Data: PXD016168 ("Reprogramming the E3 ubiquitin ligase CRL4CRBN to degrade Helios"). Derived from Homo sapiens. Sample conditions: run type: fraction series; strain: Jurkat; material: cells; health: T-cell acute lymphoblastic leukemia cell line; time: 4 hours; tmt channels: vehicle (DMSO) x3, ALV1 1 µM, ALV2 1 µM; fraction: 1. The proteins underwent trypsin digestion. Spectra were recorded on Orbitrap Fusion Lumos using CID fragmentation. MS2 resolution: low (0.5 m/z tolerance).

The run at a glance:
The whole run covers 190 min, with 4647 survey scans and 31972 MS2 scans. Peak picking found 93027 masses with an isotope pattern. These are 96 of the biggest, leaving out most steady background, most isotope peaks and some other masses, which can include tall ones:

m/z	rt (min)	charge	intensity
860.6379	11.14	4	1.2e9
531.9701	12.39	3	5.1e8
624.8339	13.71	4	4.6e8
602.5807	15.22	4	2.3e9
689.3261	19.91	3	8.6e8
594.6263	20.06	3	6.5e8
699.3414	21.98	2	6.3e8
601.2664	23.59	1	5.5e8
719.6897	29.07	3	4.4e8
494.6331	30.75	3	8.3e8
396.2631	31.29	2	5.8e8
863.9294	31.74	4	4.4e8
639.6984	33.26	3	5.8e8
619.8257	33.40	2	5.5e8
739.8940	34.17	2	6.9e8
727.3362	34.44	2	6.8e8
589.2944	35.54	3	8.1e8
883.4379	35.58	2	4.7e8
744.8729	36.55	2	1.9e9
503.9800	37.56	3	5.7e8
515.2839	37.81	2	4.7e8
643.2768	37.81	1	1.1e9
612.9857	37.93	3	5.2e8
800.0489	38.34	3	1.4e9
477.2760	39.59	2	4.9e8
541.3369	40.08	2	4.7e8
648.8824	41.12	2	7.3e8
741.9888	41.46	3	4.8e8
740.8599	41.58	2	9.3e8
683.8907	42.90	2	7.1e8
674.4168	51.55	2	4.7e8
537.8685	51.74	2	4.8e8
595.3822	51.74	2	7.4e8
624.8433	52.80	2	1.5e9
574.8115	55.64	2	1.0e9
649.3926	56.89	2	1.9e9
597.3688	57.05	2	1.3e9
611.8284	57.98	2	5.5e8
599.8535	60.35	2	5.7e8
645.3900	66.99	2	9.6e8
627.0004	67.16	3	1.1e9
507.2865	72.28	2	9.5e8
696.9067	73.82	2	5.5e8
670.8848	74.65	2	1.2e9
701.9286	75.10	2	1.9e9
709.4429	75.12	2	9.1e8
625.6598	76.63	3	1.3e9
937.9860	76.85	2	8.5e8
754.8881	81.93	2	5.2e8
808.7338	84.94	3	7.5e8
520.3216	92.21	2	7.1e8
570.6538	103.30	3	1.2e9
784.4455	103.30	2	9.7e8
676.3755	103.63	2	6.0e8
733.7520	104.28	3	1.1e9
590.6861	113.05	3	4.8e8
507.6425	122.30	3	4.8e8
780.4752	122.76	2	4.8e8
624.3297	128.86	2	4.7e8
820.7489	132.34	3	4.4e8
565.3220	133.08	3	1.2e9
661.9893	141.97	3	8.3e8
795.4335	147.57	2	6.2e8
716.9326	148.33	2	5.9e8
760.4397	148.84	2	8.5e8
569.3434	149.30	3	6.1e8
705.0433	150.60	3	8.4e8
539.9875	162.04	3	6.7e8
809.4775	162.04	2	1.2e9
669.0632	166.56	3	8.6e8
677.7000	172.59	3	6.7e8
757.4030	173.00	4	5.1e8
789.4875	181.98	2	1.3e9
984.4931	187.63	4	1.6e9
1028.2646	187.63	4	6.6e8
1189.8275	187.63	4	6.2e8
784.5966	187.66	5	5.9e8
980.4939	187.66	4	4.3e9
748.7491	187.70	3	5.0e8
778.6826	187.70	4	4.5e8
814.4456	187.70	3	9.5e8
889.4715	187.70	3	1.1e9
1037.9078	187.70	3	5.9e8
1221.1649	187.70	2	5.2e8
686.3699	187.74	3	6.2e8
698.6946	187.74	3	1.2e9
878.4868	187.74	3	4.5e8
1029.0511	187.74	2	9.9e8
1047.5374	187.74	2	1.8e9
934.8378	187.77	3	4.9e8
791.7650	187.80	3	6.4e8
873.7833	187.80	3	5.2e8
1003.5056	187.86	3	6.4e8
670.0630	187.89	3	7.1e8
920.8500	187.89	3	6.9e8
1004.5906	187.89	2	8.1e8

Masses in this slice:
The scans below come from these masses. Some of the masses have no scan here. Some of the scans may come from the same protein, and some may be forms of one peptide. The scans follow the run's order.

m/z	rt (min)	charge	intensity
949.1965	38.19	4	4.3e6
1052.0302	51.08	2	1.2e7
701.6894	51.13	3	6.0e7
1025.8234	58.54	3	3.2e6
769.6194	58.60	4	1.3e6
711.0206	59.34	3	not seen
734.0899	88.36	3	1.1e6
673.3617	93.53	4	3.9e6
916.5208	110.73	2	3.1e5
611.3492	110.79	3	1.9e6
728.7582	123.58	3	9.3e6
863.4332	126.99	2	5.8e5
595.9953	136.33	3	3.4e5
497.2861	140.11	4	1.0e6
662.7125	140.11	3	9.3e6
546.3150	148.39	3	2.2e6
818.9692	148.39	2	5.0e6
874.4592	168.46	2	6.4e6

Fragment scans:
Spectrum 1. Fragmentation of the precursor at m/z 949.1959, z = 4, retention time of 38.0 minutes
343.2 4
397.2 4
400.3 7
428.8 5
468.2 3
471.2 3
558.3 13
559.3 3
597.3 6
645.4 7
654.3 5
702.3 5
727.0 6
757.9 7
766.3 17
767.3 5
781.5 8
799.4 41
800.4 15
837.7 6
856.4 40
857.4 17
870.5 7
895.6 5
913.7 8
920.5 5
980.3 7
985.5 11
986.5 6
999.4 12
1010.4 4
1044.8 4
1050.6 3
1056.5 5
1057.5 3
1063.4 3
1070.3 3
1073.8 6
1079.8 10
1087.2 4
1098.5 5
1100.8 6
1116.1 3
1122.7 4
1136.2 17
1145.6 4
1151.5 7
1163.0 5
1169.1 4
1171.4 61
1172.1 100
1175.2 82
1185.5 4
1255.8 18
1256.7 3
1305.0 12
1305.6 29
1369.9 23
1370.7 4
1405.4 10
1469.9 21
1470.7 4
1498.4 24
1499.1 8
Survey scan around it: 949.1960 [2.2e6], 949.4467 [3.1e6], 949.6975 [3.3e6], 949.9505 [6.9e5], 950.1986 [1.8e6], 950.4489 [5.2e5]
Match: not identified

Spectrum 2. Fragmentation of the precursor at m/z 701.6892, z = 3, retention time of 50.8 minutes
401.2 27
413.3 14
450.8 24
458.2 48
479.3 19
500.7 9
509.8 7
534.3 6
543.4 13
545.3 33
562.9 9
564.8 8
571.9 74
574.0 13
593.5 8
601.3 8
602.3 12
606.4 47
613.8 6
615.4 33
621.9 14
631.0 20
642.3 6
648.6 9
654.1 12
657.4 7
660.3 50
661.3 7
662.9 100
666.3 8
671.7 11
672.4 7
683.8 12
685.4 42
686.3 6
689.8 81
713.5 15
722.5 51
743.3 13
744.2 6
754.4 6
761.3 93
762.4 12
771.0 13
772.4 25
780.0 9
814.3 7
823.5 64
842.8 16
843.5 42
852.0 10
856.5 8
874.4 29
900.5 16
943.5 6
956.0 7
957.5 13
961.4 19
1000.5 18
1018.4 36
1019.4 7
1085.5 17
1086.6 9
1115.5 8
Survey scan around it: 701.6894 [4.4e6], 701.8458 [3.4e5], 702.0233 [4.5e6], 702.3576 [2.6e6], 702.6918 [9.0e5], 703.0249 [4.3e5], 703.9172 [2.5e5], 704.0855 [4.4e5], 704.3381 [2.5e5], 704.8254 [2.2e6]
Match: [TMT6plex]-VQDLSAGGQGSLTDSGPER
Posterior probability: 99%
Lower-ranked matches: none close
Annotated peaks:
mz,ion
401.2,y3
458.2,y4
545.3,y5
660.3,y6
761.3,y7
874.4,y8
961.4,y9
1018.4,y10
509.8,y10²⁺
574.0,y11²⁺
602.3,y12²⁺
631.0,y13²⁺
666.3,y14²⁺
685.4,b4
772.4,b5
843.5,b6
957.5,b8
1085.5,b9
543.4,b9²⁺
571.9,b10²⁺
615.4,b11²⁺
671.7,b12²⁺
722.5,b13²⁺
780.0,b14²⁺
823.5,b15²⁺
852.0,b16²⁺
642.3,y6-H2O
743.3,y7-H2O
856.5,y8-H2O
943.5,y9-H2O
1000.5,y10-H2O
564.8,y11-H2O²⁺
621.9,y13-H2O²⁺
754.4,b5-H2O
534.3,b9-H2O²⁺
562.9,b10-H2O²⁺
606.4,b11-H2O²⁺
662.9,b12-H2O²⁺
713.5,b13-H2O²⁺
771.0,b14-H2O²⁺
956.0,b18-H2O²⁺
900.5,b7 or b17²⁺
661.3,y6 13C
686.3,b4 13C
744.2,y7-H2O 13C
762.4,y7 13C
1019.4,y10 13C
1086.6,b9 13C

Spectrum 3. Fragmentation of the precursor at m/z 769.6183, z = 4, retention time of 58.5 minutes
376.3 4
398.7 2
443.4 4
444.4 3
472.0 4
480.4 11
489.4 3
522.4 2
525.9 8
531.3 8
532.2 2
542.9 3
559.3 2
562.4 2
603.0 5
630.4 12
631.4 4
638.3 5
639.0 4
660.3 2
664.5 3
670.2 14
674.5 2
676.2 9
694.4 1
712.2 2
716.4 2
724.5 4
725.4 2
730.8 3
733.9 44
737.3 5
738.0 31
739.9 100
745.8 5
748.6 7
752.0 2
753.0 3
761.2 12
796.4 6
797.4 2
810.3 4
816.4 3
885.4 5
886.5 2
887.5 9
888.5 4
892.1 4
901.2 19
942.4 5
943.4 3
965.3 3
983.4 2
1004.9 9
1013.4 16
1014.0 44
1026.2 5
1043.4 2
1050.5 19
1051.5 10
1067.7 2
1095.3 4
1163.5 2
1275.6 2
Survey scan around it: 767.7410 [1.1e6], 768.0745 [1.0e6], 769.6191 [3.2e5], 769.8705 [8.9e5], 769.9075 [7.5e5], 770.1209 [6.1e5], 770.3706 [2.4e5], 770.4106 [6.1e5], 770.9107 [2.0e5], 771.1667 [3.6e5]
Match: [TMT6plex]-VTEAPC[Carbamidomethyl]YPGAPSTEASGQTGPQEPTSAR
Posterior probability: 90%
Lower-ranked matches: none close
Annotated peaks:
mz,ion
660.3,y6
885.4,y8
942.4,y9
1043.4,y10
901.2,y18²⁺
1013.4,y21²⁺
1095.3,y22²⁺
559.3,b3
630.4,b4
887.5,b6
1050.5,b7
1275.6,b10
1067.7,b19²⁺
1004.9,y21-H2O²⁺ or y21-NH3²⁺
631.4,b4 13C
886.5,y8 13C
888.5,b6 13C
943.4,y9 13C
1051.5,b7 13C

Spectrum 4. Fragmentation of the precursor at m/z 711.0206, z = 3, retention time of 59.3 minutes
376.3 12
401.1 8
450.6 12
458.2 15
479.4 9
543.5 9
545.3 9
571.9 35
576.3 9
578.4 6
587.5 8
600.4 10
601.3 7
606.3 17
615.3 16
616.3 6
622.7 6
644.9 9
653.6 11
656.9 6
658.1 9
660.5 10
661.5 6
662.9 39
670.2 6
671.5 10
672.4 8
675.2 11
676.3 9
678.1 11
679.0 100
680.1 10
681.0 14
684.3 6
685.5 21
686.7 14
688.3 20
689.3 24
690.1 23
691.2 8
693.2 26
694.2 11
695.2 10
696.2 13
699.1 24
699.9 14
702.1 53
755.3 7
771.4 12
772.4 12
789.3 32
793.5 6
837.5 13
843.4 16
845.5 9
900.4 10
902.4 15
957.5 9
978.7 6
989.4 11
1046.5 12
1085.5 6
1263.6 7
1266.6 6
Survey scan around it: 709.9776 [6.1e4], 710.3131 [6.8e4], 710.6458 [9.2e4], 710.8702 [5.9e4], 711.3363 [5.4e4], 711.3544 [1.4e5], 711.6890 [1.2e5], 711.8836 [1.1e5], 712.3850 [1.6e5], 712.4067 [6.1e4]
Match: [TMT6plex]-VQDLSAGGQGSLTDS[Formyl]GPER
Posterior probability: 45%
Lower-ranked matches: [TMT6plex]-VQDLSAGGQGSLT[Formyl]DSGPER [35%]
Annotated peaks under the best match:
mz,ion
401.1,y3
458.2,y4
688.3,y6
789.3,y7
902.4,y8
989.4,y9
1046.5,y10
644.9,y13²⁺
685.5,b4
772.4,b5
843.4,b6
900.4,b7
957.5,b8
1085.5,b9
543.5,b9²⁺
571.9,b10²⁺
615.3,b11²⁺
837.5,b15²⁺
670.2,y6-H2O
755.3,b5-NH3
606.3,b11-H2O²⁺
662.9,b12-H2O²⁺

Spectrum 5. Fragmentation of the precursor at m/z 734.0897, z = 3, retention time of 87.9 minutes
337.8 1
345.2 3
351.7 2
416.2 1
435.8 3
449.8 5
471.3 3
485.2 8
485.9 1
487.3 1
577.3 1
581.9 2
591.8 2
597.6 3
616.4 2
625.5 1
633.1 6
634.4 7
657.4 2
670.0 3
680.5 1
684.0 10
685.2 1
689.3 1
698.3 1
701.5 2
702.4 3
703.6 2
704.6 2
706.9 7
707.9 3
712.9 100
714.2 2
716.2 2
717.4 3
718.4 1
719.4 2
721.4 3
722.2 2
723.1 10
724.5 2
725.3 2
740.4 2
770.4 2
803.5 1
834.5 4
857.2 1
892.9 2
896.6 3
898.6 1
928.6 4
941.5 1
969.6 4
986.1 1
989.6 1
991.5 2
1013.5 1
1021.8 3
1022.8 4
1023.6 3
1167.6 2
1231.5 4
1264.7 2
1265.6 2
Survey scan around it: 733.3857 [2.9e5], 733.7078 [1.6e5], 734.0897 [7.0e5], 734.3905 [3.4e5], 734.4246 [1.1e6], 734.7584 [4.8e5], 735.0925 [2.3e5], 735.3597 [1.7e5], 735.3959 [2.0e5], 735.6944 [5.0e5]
Match: [TMT6plex]-DK[TMT6plex]PVAPSNVLSM[Oxidation]AQLR
Posterior probability: 99%
Lower-ranked matches: none close
Annotated peaks:
mz,ion
721.4,y6
834.5,y7
1231.5,y11
928.6,y15²⁺
345.2,b1
702.4,b2
449.8,b4²⁺
969.6,b5
485.2,b5²⁺
684.0,b9²⁺

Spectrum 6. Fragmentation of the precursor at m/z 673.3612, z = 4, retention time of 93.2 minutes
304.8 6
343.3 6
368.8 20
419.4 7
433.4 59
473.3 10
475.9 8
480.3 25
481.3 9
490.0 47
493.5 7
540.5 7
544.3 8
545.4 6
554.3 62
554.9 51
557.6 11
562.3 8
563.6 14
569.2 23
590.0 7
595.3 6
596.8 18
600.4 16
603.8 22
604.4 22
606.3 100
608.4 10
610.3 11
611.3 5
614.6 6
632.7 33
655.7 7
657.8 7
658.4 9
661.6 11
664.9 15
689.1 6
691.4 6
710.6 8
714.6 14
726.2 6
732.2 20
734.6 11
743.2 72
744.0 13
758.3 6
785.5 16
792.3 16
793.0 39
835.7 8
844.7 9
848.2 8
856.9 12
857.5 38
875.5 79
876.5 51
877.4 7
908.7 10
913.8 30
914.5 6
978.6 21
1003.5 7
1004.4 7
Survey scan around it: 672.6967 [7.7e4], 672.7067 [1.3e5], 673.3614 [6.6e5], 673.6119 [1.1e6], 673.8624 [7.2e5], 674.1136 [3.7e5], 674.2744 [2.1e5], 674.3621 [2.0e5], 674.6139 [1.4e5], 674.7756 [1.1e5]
Match: [TMT6plex]-IHQQELEVGISSHQPSFAALNR
Posterior probability: 99%
Lower-ranked matches: none close
Annotated peaks:
mz,ion
473.3,y4
544.3,y5
691.4,y6
875.5,y8
1003.5,y9
614.6,y11²⁺
657.8,y12²⁺
714.6,y13²⁺
743.2,y14²⁺
792.3,y15²⁺
856.9,y16²⁺
913.8,y17²⁺
343.3,b1
480.3,b2
608.4,b3
304.8,b3²⁺
368.8,b4²⁺
433.4,b5²⁺
978.6,b6
490.0,b6²⁺
554.3,b7²⁺
844.7,b13²⁺
563.6,b13³⁺
908.7,b14²⁺
606.3,b14³⁺
481.3,b2 13C
876.5,y8 13C

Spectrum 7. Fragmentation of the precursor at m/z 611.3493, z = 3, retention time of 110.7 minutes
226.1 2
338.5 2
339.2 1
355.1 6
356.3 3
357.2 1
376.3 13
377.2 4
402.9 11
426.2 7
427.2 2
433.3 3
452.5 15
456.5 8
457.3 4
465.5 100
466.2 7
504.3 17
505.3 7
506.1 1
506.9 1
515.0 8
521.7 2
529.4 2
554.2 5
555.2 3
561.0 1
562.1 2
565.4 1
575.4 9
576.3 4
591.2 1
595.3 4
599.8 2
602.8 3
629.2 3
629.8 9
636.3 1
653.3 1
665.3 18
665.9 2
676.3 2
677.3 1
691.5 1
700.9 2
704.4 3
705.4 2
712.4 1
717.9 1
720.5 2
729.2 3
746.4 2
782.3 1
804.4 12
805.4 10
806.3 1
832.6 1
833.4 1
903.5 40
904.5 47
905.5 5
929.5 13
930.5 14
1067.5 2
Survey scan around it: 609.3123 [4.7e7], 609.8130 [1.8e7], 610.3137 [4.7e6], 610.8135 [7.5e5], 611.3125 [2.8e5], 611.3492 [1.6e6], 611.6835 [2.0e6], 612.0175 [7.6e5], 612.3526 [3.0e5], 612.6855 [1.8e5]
Match: [TMT6plex]-IDAFQVPQEAQK[TMT6plex]
Posterior probability: 99%
Lower-ranked matches: none close
Annotated peaks:
mz,ion
376.3,y1
504.3,y2
575.4,y3
704.4,y4
929.5,y6
465.5,y6²⁺
515.0,y7²⁺
676.3,b4
804.4,b5
402.9,b5²⁺
903.5,b6
452.5,b6²⁺
665.3,b10²⁺
456.5,y6-H2O²⁺
377.2,y1 13C
505.3,y2 13C
576.3,y3 13C

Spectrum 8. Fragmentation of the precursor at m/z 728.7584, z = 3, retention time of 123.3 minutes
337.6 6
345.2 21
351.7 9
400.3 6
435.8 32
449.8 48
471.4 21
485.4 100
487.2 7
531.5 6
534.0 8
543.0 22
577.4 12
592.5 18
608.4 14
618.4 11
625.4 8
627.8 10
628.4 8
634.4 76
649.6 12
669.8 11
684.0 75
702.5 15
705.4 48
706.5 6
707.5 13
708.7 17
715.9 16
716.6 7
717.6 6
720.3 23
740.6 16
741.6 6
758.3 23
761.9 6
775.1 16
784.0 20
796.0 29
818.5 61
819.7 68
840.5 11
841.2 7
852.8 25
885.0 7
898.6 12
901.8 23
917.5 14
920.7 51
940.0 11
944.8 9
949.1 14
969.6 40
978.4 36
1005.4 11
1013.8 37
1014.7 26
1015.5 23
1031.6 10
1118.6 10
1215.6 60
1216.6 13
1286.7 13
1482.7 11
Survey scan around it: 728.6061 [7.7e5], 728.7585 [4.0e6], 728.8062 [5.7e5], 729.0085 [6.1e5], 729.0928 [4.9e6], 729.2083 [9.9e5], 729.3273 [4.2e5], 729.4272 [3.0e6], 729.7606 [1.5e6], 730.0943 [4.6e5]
Compared with scan 5, this peptide measures about 15.99 Da lighter. Recurring here: scan 5's b1, b2, b4²⁺, b5, b5²⁺ and b9²⁺. Moved by the same mass, divided by the ion's charge: scan 5's y6 to 705.4, y7 to 818.5, y11 to 1215.6, y15²⁺ to 920.7.
Match: [TMT6plex]-DK[TMT6plex]PVAPSNVLSMAQLR
Posterior probability: 99%
Lower-ranked matches: none close
Annotated peaks:
mz,ion
487.2,y4
618.4,y5
705.4,y6
818.5,y7
917.5,y8
1031.6,y9
1118.6,y10
1215.6,y11
608.4,y11²⁺
1286.7,y12
1482.7,y14
920.7,y15²⁺
345.2,b1
702.5,b2
351.7,b2²⁺
400.3,b3²⁺
898.6,b4
449.8,b4²⁺
969.6,b5
485.4,b5²⁺
534.0,b6²⁺
577.4,b7²⁺
634.4,b8²⁺
684.0,b9²⁺
740.6,b10²⁺
784.0,b11²⁺
885.0,b13²⁺
949.1,b14²⁺
625.4,b8-H2O²⁺
775.1,b11-H2O²⁺
840.5,b12-H2O²⁺
706.5,y6 13C
1216.6,y11 13C

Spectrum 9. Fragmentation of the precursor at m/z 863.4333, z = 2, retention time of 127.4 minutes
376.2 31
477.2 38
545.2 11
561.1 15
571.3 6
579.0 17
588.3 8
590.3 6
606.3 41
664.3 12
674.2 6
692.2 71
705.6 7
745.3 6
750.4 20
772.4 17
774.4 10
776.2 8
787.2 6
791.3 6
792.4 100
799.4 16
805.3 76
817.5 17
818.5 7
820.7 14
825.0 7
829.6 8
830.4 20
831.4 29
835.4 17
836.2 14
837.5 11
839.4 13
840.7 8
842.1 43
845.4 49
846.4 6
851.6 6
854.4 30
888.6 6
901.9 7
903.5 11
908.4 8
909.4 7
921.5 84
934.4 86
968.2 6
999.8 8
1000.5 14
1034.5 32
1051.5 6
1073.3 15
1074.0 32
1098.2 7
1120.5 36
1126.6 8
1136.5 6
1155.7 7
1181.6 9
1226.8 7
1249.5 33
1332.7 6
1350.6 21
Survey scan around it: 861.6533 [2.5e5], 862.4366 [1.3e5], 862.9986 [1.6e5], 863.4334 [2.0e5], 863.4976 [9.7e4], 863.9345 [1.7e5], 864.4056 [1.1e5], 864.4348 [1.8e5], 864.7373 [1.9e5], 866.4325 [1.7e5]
Match: [TMT6plex]-FTGAVC[Carbamidomethyl]WSGPASTR
Posterior probability: 60%
Lower-ranked matches: none close
Annotated peaks:
mz,ion
1120.5,y10
561.1,y10²⁺
606.3,b4
705.6,b5
1051.5,b7
571.3,y6-NH3
1332.7,y13-NH3
837.5,a6
854.4,p-H2O²⁺

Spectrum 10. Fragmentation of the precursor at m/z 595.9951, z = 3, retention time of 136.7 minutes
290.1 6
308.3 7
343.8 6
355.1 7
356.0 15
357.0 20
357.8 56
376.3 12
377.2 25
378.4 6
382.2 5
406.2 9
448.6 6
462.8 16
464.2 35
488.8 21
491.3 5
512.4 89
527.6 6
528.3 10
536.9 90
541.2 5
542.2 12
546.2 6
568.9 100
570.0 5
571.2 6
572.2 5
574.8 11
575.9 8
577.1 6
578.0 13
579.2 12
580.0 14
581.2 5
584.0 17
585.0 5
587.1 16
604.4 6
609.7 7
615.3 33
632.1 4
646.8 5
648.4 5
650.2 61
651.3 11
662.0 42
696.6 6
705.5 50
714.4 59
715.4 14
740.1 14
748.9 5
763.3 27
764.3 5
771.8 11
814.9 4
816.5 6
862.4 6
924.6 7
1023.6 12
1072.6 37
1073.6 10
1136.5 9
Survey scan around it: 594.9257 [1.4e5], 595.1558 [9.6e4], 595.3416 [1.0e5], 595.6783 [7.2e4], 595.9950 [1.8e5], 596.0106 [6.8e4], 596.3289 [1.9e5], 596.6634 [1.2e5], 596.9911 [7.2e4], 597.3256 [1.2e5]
Match: [TMT6plex]-EQQVPLVLWSSDR
Posterior probability: 99%
Lower-ranked matches: none close
Annotated peaks:
mz,ion
290.1,y2
377.2,y3
464.2,y4
650.2,y5
763.3,y6
382.2,y6²⁺
862.4,y7
1072.6,y9
536.9,y9²⁺
615.3,b3
357.8,b4²⁺
406.2,b5²⁺
924.6,b6
462.8,b6²⁺
1023.6,b7
512.4,b7²⁺
1136.5,b8
568.9,b8²⁺
662.0,b9²⁺
705.5,b10²⁺
748.9,b11²⁺
740.1,b11-H2O²⁺
714.4,b4 or y12²⁺
378.4,y3 13C
651.3,y5 13C
764.3,y6 13C
1073.6,y9 13C

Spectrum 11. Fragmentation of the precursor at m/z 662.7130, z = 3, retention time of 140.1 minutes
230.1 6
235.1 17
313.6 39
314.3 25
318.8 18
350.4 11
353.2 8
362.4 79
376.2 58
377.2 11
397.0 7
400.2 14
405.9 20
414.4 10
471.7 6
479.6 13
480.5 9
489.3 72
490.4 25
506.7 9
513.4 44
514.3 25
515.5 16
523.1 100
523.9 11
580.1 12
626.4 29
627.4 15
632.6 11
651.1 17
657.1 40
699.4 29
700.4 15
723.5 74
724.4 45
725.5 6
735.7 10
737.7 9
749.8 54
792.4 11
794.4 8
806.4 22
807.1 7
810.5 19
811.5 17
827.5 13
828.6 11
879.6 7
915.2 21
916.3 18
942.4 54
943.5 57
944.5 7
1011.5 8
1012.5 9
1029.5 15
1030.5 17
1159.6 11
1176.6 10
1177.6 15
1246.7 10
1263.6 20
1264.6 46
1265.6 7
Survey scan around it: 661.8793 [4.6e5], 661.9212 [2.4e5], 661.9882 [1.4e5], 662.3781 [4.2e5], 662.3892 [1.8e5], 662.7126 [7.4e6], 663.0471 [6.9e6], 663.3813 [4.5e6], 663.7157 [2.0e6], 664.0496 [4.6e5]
Match: [TMT6plex]-AVLWQDSFSPHLK[TMT6plex]
Posterior probability: 99%
Lower-ranked matches: none close
Annotated peaks:
mz,ion
376.2,y1
489.3,y2
626.4,y3
313.6,y3²⁺
723.5,y4
362.4,y4²⁺
810.5,y5
405.9,y5²⁺
479.6,y6²⁺
523.1,y7²⁺
1159.6,y8
737.7,y10²⁺
794.4,y11²⁺
400.2,b2
513.4,b3
699.4,b4
827.5,b5
414.4,b5²⁺
942.4,b6
471.7,b6²⁺
1029.5,b7
1176.6,b8
1263.6,b9
632.6,b9²⁺
749.8,b11²⁺
806.4,b12²⁺
1011.5,b7-H2O
1012.5,b7-NH3
657.1,p-H2O³⁺
377.2,y1 13C
490.4,y2 13C
627.4,y3 13C
700.4,b4 13C
724.4,y4 13C

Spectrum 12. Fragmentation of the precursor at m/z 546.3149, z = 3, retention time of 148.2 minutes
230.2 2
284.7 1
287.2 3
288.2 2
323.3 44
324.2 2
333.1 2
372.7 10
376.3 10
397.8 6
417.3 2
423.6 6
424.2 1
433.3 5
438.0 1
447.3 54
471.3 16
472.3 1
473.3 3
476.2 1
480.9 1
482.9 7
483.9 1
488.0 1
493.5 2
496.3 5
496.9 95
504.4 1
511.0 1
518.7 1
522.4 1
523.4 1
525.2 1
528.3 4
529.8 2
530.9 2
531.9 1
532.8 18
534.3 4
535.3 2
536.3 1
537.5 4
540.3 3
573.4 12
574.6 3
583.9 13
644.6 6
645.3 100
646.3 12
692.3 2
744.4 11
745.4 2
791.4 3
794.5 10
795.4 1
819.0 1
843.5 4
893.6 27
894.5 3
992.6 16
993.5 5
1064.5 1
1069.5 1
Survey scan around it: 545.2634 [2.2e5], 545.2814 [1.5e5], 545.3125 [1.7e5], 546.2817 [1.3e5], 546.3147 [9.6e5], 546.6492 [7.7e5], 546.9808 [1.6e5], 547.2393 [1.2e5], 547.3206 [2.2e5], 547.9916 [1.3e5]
Match: [TMT6plex]-LQPPEVVPMELR
Posterior probability: 99%
Lower-ranked matches: none close
Annotated peaks:
mz,ion
645.3,y5
323.3,y5²⁺
744.4,y6
372.7,y6²⁺
843.5,y7
1069.5,y9
583.9,y10²⁺
471.3,b2
794.5,b5
893.6,b6
447.3,b6²⁺
992.6,b7
496.9,b7²⁺
472.3,b2 13C
646.3,y5 13C
745.4,y6 13C
795.4,b5 13C
894.5,b6 13C
993.5,b7 13C

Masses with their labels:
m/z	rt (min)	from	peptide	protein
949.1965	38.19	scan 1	no label	-
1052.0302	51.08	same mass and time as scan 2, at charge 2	[TMT6plex]-VQDLSAGGQGSLTDSGPER	TXLNA
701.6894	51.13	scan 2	[TMT6plex]-VQDLSAGGQGSLTDSGPER	TXLNA
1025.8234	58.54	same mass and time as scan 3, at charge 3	[TMT6plex]-VTEAPC[Carbamidomethyl]YPGAPSTEASGQTGPQEPTSAR	TXLNA
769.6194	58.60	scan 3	[TMT6plex]-VTEAPC[Carbamidomethyl]YPGAPSTEASGQTGPQEPTSAR	TXLNA
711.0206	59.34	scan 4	[TMT6plex]-VQDLSAGGQGSLTDS[Formyl]GPER (site uncertain)	TXLNA
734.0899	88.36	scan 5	[TMT6plex]-DK[TMT6plex]PVAPSNVLSM[Oxidation]AQLR	POLR3E
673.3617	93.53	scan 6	[TMT6plex]-IHQQELEVGISSHQPSFAALNR	UTRN
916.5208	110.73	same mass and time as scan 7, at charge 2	[TMT6plex]-IDAFQVPQEAQK[TMT6plex]	UTRN
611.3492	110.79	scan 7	[TMT6plex]-IDAFQVPQEAQK[TMT6plex]	UTRN
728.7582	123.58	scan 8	[TMT6plex]-DK[TMT6plex]PVAPSNVLSMAQLR	POLR3E
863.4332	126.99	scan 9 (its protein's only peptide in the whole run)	[TMT6plex]-FTGAVC[Carbamidomethyl]WSGPASTR (uncertain)	ANGPTL6, if the peptide is right (rests on one peptide)
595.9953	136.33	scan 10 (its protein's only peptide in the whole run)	[TMT6plex]-EQQVPLVLWSSDR	ATP6AP1 (rests on one peptide)
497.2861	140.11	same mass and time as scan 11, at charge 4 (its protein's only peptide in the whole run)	[TMT6plex]-AVLWQDSFSPHLK[TMT6plex]	PUM1 (rests on one peptide)
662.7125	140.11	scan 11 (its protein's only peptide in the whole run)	[TMT6plex]-AVLWQDSFSPHLK[TMT6plex]	PUM1 (rests on one peptide)
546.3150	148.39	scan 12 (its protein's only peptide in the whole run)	[TMT6plex]-LQPPEVVPMELR	TRIM11 (rests on one peptide)
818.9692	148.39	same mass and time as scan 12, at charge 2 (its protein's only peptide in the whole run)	[TMT6plex]-LQPPEVVPMELR	TRIM11 (rests on one peptide)
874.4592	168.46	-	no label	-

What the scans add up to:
- Scans 2, 3 and 4: 2 peptides of Alpha-taxilin (TXLNA, P40222). These scans cover residues 485-503 and 518-545 of its 546 residues.
- Scans 6 and 7: 2 peptides of Utrophin (UTRN, P46939). These scans cover residues 1368-1379 and 2016-2037 of its 3433 residues.